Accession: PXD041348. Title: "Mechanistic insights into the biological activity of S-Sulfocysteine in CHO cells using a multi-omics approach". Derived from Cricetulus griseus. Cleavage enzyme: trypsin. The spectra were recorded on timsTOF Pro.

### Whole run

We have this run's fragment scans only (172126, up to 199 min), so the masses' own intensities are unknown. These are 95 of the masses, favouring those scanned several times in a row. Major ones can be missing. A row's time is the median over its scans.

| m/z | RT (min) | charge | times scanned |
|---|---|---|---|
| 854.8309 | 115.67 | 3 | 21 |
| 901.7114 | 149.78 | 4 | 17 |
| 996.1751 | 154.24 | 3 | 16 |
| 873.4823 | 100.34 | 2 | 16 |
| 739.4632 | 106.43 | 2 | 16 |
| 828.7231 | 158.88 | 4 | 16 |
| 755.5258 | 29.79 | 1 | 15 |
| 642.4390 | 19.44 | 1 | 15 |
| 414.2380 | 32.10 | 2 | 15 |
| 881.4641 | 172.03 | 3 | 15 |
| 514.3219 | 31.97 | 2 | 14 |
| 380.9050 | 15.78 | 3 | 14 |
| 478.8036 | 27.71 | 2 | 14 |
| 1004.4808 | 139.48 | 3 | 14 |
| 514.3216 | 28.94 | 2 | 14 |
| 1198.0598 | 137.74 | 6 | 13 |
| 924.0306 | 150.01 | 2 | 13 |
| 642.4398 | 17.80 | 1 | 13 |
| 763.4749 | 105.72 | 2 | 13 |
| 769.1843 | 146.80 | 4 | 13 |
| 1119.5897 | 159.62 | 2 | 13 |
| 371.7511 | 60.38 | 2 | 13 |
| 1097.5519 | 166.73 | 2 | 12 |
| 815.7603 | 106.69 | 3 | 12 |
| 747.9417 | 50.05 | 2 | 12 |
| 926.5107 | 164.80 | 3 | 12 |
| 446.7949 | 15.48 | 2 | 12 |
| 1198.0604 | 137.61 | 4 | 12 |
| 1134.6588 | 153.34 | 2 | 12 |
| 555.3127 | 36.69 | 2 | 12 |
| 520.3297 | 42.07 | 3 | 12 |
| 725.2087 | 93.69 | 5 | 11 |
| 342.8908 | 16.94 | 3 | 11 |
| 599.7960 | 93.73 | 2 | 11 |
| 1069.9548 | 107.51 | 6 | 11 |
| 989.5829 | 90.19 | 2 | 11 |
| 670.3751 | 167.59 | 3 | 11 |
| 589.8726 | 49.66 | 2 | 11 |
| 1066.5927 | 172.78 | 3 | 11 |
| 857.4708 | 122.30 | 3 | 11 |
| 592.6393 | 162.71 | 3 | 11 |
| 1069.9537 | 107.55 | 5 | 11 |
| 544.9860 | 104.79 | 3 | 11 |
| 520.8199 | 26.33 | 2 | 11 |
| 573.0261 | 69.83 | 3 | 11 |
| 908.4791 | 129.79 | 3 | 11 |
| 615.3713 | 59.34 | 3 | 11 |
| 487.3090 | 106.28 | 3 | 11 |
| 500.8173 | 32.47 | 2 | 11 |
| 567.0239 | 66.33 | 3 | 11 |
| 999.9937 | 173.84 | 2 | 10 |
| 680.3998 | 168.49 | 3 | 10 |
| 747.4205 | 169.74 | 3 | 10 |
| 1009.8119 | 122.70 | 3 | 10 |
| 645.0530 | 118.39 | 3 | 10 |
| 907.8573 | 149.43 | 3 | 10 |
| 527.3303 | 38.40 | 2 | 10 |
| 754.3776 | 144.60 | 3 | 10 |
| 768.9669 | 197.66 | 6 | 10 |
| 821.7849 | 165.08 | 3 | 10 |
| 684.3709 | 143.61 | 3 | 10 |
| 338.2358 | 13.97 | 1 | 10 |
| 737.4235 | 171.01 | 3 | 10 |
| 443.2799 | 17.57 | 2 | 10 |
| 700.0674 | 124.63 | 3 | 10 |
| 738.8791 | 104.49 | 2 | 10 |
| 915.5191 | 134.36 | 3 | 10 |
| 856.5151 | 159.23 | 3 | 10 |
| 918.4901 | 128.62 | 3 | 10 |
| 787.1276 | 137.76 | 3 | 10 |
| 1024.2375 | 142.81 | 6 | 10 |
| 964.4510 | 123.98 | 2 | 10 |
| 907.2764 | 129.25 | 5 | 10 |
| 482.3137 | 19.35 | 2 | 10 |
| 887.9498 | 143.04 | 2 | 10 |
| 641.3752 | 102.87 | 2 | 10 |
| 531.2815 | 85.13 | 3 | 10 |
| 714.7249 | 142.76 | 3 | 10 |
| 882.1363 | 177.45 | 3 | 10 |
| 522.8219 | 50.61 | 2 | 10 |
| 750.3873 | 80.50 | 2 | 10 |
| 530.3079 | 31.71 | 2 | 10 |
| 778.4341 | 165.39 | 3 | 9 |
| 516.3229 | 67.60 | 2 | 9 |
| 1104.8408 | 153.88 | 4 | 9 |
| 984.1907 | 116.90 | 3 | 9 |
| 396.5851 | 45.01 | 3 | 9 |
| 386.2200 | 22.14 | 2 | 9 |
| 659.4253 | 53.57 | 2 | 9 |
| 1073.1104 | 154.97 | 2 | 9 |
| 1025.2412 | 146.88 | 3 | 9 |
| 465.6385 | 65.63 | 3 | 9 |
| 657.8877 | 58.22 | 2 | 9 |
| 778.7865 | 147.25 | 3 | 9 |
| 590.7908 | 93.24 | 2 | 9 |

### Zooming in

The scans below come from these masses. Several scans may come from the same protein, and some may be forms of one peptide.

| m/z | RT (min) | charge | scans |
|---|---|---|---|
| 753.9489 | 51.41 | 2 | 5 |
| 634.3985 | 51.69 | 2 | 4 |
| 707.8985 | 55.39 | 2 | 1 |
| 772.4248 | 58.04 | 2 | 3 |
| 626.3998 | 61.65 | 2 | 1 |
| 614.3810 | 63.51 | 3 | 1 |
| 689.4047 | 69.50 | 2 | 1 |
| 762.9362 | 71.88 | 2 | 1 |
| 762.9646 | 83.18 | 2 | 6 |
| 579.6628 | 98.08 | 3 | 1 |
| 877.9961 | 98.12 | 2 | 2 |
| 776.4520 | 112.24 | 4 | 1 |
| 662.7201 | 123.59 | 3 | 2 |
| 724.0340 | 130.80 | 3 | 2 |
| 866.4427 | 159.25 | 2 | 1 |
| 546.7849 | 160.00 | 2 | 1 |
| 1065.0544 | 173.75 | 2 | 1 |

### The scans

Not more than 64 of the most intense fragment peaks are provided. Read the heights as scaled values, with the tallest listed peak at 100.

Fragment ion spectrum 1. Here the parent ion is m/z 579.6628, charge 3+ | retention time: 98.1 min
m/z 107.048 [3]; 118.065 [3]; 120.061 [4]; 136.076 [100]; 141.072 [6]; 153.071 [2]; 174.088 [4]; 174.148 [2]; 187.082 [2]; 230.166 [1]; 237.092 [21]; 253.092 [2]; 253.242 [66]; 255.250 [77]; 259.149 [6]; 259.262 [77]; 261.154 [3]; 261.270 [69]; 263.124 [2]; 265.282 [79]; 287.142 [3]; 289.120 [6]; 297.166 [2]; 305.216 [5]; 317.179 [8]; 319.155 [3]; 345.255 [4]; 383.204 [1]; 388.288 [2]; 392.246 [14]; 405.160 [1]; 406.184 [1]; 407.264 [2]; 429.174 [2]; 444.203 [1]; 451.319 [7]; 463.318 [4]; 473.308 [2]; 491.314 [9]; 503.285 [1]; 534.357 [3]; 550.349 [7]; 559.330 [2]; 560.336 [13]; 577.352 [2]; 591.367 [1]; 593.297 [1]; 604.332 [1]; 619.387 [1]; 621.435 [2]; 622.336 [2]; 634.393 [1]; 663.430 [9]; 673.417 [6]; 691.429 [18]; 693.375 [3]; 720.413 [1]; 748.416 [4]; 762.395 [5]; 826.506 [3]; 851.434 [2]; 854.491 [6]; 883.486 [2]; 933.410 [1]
Matched peaks: 451.319: y1 +K(+304.21), 720.413: y4 +T(-18.01)GE, 883.486: y5 +Y, 392.246: b1 +(+304.21)-S, 491.314: b2 +V, 691.429: b4 +SL, 854.491: b5 +Y, 473.308: b2-H2O, 560.336: b3-H2O, 673.417: b4-H2O, 463.318: a2, 550.349: a3, 663.430: a4, 136.076: immonium Y, 305.216: intact tag
Assignment: (+304.21)-SVSLYYT(-18.01)GEK(+304.21) - 0.50; (+304.21)-SVSLYYTGE(-18.01)K(+304.21) - 0.20
The doubt is over which residue is modified.
From: Nucleolin (Ncl, A0A8C2QPD9), if the peptide is right

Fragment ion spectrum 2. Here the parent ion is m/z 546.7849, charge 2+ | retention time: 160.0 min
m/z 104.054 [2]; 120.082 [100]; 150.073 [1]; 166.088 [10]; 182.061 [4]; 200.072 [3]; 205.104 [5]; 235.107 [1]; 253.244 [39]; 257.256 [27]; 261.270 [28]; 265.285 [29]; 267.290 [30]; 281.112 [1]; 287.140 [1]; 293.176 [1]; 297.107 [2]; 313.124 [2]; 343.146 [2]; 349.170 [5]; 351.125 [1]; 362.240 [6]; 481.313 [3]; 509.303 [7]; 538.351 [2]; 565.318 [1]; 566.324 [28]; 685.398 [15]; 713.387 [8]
Matched peaks: 166.088: y1 +F, 281.112: y2 +D, 362.240: b1 +(+304.21)-G, 509.303: b2 +F, 566.324: b3 +G, 713.387: b4 +F, 481.313: a2, 685.398: a4, 120.082: immonium F
Assignment: (+304.21)-GFGFVDF - 0.99
From: Nucleolin (Ncl, A0A8C2QPD9)

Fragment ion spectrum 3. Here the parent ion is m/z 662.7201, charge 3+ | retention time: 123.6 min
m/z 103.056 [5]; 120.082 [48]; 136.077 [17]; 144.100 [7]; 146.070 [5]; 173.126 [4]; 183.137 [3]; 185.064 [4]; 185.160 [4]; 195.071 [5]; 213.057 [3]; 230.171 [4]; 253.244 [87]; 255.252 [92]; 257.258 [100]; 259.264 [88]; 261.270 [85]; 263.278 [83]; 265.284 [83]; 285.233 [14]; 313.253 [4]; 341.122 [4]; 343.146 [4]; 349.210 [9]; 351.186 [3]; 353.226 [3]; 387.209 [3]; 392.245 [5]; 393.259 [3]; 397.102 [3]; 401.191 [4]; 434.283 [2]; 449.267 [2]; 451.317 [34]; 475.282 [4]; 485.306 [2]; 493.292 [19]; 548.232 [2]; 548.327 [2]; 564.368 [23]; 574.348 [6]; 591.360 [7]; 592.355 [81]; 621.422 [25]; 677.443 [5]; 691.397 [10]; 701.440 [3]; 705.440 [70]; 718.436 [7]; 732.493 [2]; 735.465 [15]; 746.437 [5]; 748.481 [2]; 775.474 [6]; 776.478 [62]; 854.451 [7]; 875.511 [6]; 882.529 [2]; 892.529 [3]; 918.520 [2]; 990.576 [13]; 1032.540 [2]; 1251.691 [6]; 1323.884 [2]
Matched peaks: 451.317: y1 +K(+304.21), 621.422: y3 +GI, 735.465: y4 +N, 882.529: y5 +F, 392.245: b1 +(+304.21)-S, 493.292: b2 +T, 592.355: b3 +V, 705.440: b4 +L, 776.478: b5 +A, 990.576: b7 +VD, 1251.691: b9 +NF, 718.436: y4-NH3, 475.282: b2-H2O, 574.348: b3-H2O, 564.368: a3, 677.443: a4, 748.481: a5, 120.082: immonium F
Assignment: (+304.21)-STVLAVDNFNGIK(+304.21) - 0.99
From: RNA-binding motif protein, X-linked 2 (Rbmx2, A0A9J7GM65)

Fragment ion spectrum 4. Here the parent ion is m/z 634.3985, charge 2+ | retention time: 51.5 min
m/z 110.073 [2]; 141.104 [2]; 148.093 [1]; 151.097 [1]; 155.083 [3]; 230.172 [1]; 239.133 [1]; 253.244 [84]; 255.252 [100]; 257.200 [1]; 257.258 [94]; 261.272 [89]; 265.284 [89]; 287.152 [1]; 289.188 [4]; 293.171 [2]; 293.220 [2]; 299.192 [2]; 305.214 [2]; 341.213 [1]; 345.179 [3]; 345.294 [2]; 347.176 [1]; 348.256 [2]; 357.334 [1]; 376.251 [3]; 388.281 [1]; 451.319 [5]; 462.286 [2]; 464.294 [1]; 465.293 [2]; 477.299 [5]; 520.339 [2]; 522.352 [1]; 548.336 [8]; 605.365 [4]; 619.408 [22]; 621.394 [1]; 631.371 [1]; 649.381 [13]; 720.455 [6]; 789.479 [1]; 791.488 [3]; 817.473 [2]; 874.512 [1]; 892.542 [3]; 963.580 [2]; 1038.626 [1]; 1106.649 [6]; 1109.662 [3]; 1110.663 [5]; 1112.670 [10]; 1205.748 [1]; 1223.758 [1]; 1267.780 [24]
Matched peaks: 451.319: y1 +K(+304.21), 522.352: y2 +A, 619.408: y3 +P, 720.455: y4 +T, 791.488: y5 +A, 892.542: y6 +T, 376.251: b1 +(+304.21)-A, 477.299: b2 +T, 548.336: b3 +A, 649.381: b4 +T, 817.473: b6 +PA, 631.371: b4-H2O, 348.256: a1, 520.339: a3, 789.479: a6, 1267.780: prec, 305.214: intact tag
Assignment: (+304.21)-ATATPAK(+304.21) - 0.90
From: Nucleolin (Ncl, A0A8C2QPD9)

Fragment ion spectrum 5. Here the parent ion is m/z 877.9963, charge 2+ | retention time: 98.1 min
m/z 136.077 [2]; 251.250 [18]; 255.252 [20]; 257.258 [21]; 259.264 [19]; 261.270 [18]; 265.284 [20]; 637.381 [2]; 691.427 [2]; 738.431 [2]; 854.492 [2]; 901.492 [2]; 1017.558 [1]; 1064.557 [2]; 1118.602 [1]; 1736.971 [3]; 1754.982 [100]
Matched peaks: 637.381: y3 +GEK(+304.21), 738.431: y4 +T, 901.492: y5 +Y, 1064.557: y6 +Y, 691.427: b4, 854.492: b5 +Y, 1017.558: b6 +Y, 1118.602: b7 +T, 1754.982: prec, 136.077: immonium Y
Assignment: (+304.21)-SVSLYYTGEK(+304.21) - 0.90
From: Nucleolin (Ncl, A0A8C2QPD9)

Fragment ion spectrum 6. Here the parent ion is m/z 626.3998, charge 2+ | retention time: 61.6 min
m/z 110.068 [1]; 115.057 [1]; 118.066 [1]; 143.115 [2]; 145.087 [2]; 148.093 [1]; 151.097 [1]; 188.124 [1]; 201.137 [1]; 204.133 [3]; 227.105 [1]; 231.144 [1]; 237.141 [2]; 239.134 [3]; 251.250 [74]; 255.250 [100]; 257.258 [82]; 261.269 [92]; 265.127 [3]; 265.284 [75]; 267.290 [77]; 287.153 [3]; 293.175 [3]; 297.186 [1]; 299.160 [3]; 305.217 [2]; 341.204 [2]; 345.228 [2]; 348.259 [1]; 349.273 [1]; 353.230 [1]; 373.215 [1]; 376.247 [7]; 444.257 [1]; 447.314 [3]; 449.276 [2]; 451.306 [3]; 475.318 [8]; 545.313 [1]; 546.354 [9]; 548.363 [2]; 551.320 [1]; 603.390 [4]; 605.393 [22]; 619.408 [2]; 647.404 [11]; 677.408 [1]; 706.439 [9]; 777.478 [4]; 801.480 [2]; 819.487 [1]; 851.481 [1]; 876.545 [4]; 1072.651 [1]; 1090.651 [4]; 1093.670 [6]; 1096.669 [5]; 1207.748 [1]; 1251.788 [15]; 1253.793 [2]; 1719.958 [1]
Matched peaks: 605.393: y3 +PGK(+304.21), 706.439: y4 +T, 777.478: y5 +A, 876.545: y6 +V, 376.247: b1 +(+304.21)-A, 475.318: b2 +V, 546.354: b3 +A, 647.404: b4 +T, 801.480: b6 +PG, 348.259: a1, 619.408: a4, 1251.788: prec
Assignment: (+304.21)-AVATPGK(+304.21) - 0.90
From: Nucleolin (Ncl, A0A8C2QPD9)

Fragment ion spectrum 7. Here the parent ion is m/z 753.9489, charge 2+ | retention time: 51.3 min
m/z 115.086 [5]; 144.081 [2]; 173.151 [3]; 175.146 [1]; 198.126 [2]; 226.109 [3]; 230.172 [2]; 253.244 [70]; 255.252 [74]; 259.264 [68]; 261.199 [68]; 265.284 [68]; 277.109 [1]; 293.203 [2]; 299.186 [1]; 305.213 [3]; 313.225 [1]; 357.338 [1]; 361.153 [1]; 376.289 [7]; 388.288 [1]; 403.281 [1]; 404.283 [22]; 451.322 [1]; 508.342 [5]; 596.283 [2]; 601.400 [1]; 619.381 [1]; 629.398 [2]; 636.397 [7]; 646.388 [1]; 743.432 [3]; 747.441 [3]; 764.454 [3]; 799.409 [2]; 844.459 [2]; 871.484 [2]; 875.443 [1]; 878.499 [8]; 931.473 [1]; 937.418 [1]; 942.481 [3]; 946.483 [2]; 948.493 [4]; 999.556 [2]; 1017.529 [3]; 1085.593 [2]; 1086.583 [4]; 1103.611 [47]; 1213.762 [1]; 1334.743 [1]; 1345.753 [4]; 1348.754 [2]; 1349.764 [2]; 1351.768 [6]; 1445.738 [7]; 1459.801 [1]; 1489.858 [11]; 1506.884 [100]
Matched peaks: 451.322: y1 +K(+304.21), 508.342: y2 +G, 636.397: y3 +Q, 764.454: y4 +Q, 878.499: y5 +N, 1103.611: y7 +PQ, 404.283: b1 +(+304.21)-V, 629.398: b3 +PQ, 743.432: b4 +N, 871.484: b5 +Q, 999.556: b6 +Q, 619.381: y3-NH3, 747.441: y4-NH3, 1086.583: y7-NH3, 376.289: a1, 601.400: a3, 1506.884: prec, 305.213: intact tag
Assignment: (+304.21)-VPQNQQGK(+304.21) - 0.99
From: Nucleolin (Ncl, A0A8C2QPD9)

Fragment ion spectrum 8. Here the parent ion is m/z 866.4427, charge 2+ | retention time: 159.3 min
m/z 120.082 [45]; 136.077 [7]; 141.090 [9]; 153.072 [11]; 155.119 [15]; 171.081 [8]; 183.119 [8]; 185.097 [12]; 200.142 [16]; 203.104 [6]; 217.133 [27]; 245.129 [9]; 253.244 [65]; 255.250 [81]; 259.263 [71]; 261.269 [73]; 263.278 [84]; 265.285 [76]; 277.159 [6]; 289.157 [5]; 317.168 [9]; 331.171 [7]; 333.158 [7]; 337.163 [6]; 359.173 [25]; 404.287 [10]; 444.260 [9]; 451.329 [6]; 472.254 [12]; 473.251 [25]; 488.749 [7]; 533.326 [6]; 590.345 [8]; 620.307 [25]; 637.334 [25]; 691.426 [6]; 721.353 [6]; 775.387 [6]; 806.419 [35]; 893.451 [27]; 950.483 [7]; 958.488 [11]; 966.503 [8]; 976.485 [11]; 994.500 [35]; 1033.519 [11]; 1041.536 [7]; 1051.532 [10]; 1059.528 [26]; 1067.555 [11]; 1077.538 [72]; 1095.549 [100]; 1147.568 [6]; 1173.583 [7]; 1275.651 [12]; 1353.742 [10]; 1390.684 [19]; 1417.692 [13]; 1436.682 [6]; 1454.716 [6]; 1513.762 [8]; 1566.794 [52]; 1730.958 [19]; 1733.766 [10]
Matched peaks: 637.334: y5, 404.287: b1 +(+304.21)-V, 533.326: b2 +E, 590.345: b3 +G, 806.419: b5 +SE, 893.451: b6 +S, 994.500: b7 +T, 1095.549: b8 +T, 1566.794: b12, 620.307: y5-NH3, 721.353: y6-NH3, 976.485: b7-H2O, 1077.538: b8-H2O, 1436.682: b11-NH3, 966.503: a7, 1067.555: a8, 359.173: int PFN, 472.254: int PFNL, 120.082: immonium F
Assignment: (+304.21)-VEGSESTTPFNLF - 0.99
From: Nucleolin (Ncl, A0A8C2QPD9)

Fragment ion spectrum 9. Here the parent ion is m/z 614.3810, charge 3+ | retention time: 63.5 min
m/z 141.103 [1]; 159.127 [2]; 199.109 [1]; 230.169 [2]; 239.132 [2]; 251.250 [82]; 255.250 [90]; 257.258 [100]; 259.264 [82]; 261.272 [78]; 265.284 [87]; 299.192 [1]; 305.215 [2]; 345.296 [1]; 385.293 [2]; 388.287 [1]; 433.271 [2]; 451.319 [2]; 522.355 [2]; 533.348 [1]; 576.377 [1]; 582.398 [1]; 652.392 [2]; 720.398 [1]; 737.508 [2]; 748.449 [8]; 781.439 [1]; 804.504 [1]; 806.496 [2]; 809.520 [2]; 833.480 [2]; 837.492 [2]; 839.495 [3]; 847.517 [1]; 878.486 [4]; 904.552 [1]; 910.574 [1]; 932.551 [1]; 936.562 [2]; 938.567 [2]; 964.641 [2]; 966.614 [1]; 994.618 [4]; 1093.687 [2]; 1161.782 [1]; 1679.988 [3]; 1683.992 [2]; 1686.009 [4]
Matched peaks: 451.319: y1 +K(+304.21), 522.355: y2 +A, 748.449: y4 +PE, 847.517: y5 +V, 433.271: b1 +(+304.21)-Q, 994.618: b3 +K(+304.21)E, 1093.687: b4 +V, 966.614: a3, 305.215: intact tag
Assignment: (+304.21)-QK(+304.21)EVPEAK(+304.21) - 0.90
From: Nucleolin (Ncl, A0A8C2QPD9)

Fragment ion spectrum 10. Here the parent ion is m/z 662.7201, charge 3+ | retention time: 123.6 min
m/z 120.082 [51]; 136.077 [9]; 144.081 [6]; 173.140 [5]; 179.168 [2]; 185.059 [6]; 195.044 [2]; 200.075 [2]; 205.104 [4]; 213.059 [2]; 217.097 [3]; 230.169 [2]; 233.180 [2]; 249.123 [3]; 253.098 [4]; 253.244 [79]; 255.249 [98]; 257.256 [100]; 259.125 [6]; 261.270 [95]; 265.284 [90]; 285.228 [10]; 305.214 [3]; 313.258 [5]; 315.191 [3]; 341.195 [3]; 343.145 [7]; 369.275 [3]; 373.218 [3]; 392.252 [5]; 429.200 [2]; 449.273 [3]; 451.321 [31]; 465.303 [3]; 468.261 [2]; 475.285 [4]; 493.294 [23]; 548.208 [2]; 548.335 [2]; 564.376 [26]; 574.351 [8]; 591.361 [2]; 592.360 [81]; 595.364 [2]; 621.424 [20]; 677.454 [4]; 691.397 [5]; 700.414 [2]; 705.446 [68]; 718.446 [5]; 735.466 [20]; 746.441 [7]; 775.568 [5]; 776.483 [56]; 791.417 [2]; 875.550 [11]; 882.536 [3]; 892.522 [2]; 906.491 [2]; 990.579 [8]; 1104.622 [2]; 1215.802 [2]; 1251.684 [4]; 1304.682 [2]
The same precursor as scan 3 and at about the same time. Shared peaks include scan 3's b4, b5, b7, b9, y1, y3, y4 and y5.
Matched peaks: 451.321: y1 +K(+304.21), 621.424: y3 +GI, 735.466: y4 +N, 882.536: y5 +F, 493.294: b2 +(+304.21)-ST, 592.360: b3 +V, 705.446: b4 +L, 776.483: b5 +A, 875.550: b6 +V, 990.579: b7 +D, 1104.622: b8 +N, 1251.684: b9 +F, 718.446: y4-NH3, 475.285: b2-H2O, 574.351: b3-H2O, 465.303: a2, 677.454: a4, 120.082: immonium F, 305.214: intact tag
Assignment: (+304.21)-STVLAVDNFNGIK(+304.21) - 0.99
From: RNA-binding motif protein, X-linked 2 (Rbmx2, A0A9J7GM65)

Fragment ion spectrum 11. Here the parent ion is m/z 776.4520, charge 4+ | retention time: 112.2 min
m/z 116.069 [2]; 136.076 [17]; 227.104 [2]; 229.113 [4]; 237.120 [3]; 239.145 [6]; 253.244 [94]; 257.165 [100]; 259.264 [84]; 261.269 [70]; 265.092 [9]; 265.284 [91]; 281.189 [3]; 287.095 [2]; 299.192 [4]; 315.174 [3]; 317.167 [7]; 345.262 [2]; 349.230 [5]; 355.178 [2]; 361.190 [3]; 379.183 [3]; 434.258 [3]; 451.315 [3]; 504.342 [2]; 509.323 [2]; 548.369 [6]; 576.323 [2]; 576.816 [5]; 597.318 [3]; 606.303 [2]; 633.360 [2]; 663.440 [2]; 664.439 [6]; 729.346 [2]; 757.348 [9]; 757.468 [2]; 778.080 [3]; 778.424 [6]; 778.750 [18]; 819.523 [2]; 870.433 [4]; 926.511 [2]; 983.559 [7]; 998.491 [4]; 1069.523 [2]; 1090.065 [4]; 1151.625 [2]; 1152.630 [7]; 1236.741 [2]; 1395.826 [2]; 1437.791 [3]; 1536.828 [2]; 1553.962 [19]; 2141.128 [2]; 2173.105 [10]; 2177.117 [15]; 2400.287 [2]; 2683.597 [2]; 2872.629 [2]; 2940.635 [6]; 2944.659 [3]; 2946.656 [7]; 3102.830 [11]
Matched peaks: 451.315: y1 +K(+304.21), 548.369: y2 +P, 2683.597: y16, 606.303: b3 +(+304.21)-DGE, 1437.791: b8, 1536.828: b9 +V
Assignment: (+304.21)-DGEIDGNK(+304.21)VTLDWAK(+304.21)PK(+304.21) - 0.60
From: Nucleolin (Ncl, A0A8C2QPD9), if the peptide is right

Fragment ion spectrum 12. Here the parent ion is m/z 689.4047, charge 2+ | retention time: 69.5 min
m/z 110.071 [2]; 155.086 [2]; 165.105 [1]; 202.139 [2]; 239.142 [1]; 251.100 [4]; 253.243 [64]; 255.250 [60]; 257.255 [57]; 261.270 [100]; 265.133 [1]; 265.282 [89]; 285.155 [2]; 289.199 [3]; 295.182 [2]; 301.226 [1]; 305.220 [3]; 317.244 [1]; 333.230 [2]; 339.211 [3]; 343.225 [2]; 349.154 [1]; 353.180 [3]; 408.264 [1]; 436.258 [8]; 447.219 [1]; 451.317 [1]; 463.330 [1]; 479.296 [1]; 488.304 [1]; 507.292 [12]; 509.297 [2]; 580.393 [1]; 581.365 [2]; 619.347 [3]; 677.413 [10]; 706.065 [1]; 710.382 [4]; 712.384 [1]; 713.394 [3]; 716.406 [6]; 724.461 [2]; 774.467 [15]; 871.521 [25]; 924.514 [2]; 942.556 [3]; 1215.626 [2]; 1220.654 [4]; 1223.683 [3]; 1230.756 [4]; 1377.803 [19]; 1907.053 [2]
Matched peaks: 677.413: y3 +PK(+304.21)E, 774.467: y4 +P, 871.521: y5 +P, 942.556: y6 +A, 436.258: b1 +(+304.21)-M, 507.292: b2 +A, 1230.756: b6, 408.264: a1, 479.296: a2, 1377.803: prec
Assignment: (+304.21)-MAPPPK(+304.21)E - 0.85
From: Nucleolin (Ncl, A0A8C2QPD9)

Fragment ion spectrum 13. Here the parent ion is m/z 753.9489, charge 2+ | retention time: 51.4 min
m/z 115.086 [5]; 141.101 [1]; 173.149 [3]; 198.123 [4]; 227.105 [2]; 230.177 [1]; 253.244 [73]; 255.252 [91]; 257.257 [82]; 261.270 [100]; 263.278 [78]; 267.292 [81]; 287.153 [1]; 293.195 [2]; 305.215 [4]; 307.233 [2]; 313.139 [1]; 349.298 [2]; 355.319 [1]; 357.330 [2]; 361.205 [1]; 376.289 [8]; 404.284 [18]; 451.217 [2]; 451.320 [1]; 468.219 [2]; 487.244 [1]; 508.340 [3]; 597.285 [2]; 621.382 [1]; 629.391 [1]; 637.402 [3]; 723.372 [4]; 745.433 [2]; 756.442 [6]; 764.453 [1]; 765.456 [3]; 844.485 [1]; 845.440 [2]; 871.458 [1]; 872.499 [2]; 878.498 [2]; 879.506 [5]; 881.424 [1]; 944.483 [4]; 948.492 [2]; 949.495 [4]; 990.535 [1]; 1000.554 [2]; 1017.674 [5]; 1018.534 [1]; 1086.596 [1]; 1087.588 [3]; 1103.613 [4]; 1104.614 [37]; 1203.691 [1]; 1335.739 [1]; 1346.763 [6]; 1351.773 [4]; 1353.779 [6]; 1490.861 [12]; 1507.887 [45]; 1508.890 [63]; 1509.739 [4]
The same precursor as scan 7 and at about the same time. Shared peaks include scan 7's b1, b3, y1, y2, y4, y5 and y7.
Matched peaks: 451.320: y1 +K(+304.21), 508.340: y2 +G, 764.453: y4 +QQ, 878.498: y5 +N, 1103.613: y7 +PQ, 404.284: b1 +(+304.21)-V, 629.391: b3 +PQ, 1086.596: y7-NH3, 376.289: a1, 745.433: prec-NH3^2, 305.215: intact tag
Assignment: (+304.21)-VPQNQQGK(+304.21) - 0.90
From: Nucleolin (Ncl, A0A8C2QPD9)

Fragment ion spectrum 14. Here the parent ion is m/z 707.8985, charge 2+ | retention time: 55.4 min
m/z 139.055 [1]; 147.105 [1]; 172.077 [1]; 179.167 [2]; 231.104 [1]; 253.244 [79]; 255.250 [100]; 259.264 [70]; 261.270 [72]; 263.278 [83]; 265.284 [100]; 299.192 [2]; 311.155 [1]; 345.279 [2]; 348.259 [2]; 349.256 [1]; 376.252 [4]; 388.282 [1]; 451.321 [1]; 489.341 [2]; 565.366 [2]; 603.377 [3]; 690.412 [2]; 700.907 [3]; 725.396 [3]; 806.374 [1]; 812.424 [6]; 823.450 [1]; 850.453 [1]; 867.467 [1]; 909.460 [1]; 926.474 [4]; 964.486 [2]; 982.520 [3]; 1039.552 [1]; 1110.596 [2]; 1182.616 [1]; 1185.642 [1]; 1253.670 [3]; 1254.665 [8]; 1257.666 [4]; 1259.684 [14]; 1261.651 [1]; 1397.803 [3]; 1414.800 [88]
Matched peaks: 451.321: y1 +K(+304.21), 565.366: y2 +N, 725.396: y3 +C(+57.02), 812.424: y4 +S, 926.474: y5 +N, 1039.552: y6 +L, 376.252: b1 +(+304.21)-A, 489.341: b2 +L, 603.377: b3 +N, 690.412: b4 +S, 850.453: b5 +C(+57.02), 964.486: b6 +N, 909.460: y5-NH3, 348.259: a1, 1414.800: prec
Assignment: (+304.21)-ALNSC(+57.02)NK(+304.21) - 0.90
From: Nucleolin (Ncl, A0A8C2QPD9)

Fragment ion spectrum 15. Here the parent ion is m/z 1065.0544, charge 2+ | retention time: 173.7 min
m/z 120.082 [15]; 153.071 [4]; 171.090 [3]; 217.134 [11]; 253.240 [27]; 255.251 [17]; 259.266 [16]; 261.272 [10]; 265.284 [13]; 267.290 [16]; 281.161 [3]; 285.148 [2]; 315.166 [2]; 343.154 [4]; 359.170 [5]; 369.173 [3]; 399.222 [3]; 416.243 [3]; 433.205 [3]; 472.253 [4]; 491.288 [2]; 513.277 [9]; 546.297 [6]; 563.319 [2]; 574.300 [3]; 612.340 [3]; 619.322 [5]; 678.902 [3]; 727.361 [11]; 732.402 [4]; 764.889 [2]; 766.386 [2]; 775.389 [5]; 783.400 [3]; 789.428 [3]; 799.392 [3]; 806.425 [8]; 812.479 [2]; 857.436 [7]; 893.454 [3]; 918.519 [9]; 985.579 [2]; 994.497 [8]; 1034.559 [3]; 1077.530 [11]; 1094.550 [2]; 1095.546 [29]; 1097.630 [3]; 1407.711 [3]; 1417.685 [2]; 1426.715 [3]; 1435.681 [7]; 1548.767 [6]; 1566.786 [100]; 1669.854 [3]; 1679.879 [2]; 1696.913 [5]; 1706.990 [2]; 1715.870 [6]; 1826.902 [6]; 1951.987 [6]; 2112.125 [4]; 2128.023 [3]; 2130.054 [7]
Against scan 8, the neutral mass is about 397.22 Da heavier. Shared peaks include that scan's b5, b6, b7, b8 and b12. Moved by the same mass: scan 8's y5 to 1034.559 (y9 here).
Matched peaks: 416.243: y4, 563.319: y5 +F, 1034.559: y9, 806.425: b5, 893.454: b6 +S, 994.497: b7 +T, 1095.546: b8 +T, 1566.786: b12, 399.222: y4-NH3, 546.297: y5-NH3, 1077.530: b8-H2O, 1435.681: b11-H2O, 1548.767: b12-H2O, 359.170: int PFN, 472.253: int PFNL, 619.322: int PFNLF, 732.402: int PFNLFI, 120.082: immonium F
Assignment: (+304.21)-VEGSESTTPFNLFIGNL - 0.90
From: Nucleolin (Ncl, A0A8C2QPD9)

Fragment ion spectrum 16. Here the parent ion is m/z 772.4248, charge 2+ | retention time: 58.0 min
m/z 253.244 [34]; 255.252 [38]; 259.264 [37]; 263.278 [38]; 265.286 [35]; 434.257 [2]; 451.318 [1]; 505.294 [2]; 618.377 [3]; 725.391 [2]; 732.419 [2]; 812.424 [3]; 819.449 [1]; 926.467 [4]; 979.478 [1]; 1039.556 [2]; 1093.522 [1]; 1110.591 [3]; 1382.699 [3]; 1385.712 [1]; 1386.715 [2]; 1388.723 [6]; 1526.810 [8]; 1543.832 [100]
Against scan 14, this peptide measures about 129.05 Da heavier. The peaks in common include that scan's y1, y3, y4, y5 and y6. Shifted by that mass: scan 14's b1 to 505.294 (b2 here), b3 to 732.419 (b4 here), b4 to 819.449 (b5 here), b6 to 1093.522 (b7 here).
Matched peaks: 451.318: y1 +K(+304.21), 725.391: y3 +C(+57.02)N, 812.424: y4 +S, 926.467: y5 +N, 1039.556: y6 +L, 1110.591: y7 +A, 434.257: b1 +(+304.21)-E, 505.294: b2 +A, 618.377: b3 +L, 732.419: b4 +N, 819.449: b5 +S, 979.478: b6 +C(+57.02), 1093.522: b7 +N, 1543.832: prec
Assignment: (+304.21)-EALNSC(+57.02)NK(+304.21) - 0.90
From: Nucleolin (Ncl, A0A8C2QPD9)

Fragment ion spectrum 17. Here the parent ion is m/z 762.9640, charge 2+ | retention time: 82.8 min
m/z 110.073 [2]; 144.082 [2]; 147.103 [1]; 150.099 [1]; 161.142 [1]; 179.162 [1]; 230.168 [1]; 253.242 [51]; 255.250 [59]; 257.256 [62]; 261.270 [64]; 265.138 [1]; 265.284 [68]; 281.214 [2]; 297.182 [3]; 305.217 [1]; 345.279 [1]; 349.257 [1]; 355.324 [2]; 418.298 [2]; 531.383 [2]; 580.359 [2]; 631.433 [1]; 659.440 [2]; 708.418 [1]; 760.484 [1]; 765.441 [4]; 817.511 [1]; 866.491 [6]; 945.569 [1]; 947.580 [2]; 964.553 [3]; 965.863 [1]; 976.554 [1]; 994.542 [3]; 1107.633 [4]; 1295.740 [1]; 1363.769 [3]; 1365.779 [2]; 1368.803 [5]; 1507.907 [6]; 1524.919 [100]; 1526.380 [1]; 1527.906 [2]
Matched peaks: 580.359: y2 +EK(+304.21), 708.418: y3 +Q, 765.441: y4 +G, 866.491: y5 +T, 994.542: y6 +Q, 1107.633: y7 +L, 418.298: b1 +(+304.21)-L, 531.383: b2 +L, 659.440: b3 +Q, 760.484: b4 +T, 817.511: b5 +G, 945.569: b6 +Q, 1524.919: prec
Assignment: (+304.21)-LLQTGQEK(+304.21) - 0.90
From: Large ribosomal subunit protein uL29m (Mrpl47, A0A061IPD4)

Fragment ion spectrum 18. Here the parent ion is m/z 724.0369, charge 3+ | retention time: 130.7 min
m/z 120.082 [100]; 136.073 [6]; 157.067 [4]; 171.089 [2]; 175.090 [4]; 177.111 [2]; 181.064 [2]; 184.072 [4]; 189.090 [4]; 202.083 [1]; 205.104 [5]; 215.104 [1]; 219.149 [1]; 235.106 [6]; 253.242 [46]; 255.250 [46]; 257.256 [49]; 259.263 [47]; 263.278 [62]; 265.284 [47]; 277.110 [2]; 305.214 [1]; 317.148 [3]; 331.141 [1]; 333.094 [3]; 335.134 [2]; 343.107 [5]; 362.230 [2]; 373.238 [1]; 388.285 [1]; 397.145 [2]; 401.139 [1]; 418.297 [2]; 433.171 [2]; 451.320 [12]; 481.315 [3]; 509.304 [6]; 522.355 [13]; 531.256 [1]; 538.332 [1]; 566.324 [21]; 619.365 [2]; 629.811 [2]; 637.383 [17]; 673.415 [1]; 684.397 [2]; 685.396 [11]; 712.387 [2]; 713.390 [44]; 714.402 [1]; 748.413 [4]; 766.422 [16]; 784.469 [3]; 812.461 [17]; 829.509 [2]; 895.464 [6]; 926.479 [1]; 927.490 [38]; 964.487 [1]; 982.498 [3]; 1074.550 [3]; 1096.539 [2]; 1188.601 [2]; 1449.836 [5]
Against scan 2, the neutral mass is about 1077.53 Da heavier. Shared peaks include scan 2's b1, b2, b3 and b4.
Matched peaks: 451.320: y1 +K(+304.21), 522.355: y2 +A, 637.383: y3 +D, 766.422: y4 +E, 895.464: y5 +E, 982.498: y6 +S, 1096.539: y7 +N, 362.230: b1 +(+304.21)-G, 509.304: b2 +F, 566.324: b3 +G, 713.390: b4 +F, 812.461: b5 +V, 927.490: b6 +D, 1074.550: b7 +F, 1188.601: b8 +N, 619.365: y3-H2O, 748.413: y4-H2O, 964.487: y6-H2O, 481.315: a2, 538.332: a3, 685.396: a4, 784.469: a5, 184.072: int NS-H2O, 202.083: int NS, 215.104: int VD, 120.082: immonium F, 305.214: intact tag
Assignment: (+304.21)-GFGFVDFNSEEDAK(+304.21) - 0.99
From: Nucleolin (Ncl, A0A8C2QPD9)

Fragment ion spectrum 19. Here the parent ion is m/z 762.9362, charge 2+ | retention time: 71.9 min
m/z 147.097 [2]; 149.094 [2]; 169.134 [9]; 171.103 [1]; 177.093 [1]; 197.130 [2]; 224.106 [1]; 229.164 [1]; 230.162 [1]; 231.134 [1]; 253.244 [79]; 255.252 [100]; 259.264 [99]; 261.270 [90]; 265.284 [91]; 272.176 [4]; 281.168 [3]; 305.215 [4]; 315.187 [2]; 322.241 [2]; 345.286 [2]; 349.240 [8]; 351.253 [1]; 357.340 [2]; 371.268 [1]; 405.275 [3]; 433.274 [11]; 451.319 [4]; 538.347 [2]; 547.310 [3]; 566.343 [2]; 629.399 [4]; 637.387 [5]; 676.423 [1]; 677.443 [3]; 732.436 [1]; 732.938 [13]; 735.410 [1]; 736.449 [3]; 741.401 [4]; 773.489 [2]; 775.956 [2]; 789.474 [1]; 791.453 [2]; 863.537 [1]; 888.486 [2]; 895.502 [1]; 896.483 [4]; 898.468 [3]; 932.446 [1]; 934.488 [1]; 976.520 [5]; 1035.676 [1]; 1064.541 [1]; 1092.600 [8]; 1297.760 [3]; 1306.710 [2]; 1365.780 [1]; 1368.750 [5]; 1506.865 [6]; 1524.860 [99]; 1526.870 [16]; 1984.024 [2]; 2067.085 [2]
Matched peaks: 451.319: y1 +K(+304.21), 566.343: y2 +D, 637.387: y3 +A, 736.449: y4 +V, 896.483: y5 +C(+57.02), 1092.600: y7 +PV, 433.274: b1 +(+304.21)-Q, 629.399: b3 +PV, 888.486: b5 +C(+57.02)V, 405.275: a1, 1524.860: prec, 305.215: intact tag
Assignment: (+304.21)-QPVC(+57.02)VADK(+304.21) - 0.90
From: Kelch domain-containing protein 3 (H671_1g1513, A0A061IPQ6)

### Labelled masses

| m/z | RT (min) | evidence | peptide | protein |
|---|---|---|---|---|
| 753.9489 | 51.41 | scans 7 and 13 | (+304.21)-VPQNQQGK(+304.21) | Ncl |
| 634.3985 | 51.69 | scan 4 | (+304.21)-ATATPAK(+304.21) | Ncl |
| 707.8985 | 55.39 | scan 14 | (+304.21)-ALNSC(+57.02)NK(+304.21) | Ncl |
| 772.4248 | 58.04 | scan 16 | (+304.21)-EALNSC(+57.02)NK(+304.21) | Ncl |
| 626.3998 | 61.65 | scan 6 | (+304.21)-AVATPGK(+304.21) | Ncl |
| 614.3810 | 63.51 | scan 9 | (+304.21)-QK(+304.21)EVPEAK(+304.21) | Ncl |
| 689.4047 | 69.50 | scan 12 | (+304.21)-MAPPPK(+304.21)E | Ncl |
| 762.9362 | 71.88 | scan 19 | (+304.21)-QPVC(+57.02)VADK(+304.21) | Kelch domain-containing protein 3 (A0A061IPQ6) |
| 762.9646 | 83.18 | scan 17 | (+304.21)-LLQTGQEK(+304.21) | Mrpl47 |
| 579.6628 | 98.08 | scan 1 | (+304.21)-SVSLYYT(-18.01)GEK(+304.21) (uncertain) | Ncl, if the peptide is right |
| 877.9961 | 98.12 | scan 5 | (+304.21)-SVSLYYTGEK(+304.21) | Ncl |
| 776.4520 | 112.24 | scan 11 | (+304.21)-DGEIDGNK(+304.21)VTLDWAK(+304.21)PK(+304.21) (uncertain) | Ncl, if the peptide is right |
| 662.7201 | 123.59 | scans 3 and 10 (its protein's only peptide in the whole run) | (+304.21)-STVLAVDNFNGIK(+304.21) | Rbmx2 (rests on one peptide) |
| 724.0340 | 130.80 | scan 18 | (+304.21)-GFGFVDFNSEEDAK(+304.21) | Ncl |
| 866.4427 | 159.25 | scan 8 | (+304.21)-VEGSESTTPFNLF | Ncl |
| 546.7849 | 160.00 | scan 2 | (+304.21)-GFGFVDF | Ncl |
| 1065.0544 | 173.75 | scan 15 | (+304.21)-VEGSESTTPFNLFIGNL | Ncl |

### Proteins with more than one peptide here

- Scans 2, 4, 5, 6, 7, 8, 9, 12, 13, 14, 15, 16 and 18: 12 peptides of Nucleolin (Ncl, A0A8C2QPD9). These scans cover residues 17-23, 56-62, 103-109, 289-296, 300-316, 460-469, 515-522, 539-546 and 612-625 of its 715 residues. Scans 1 and 11 may belong here too.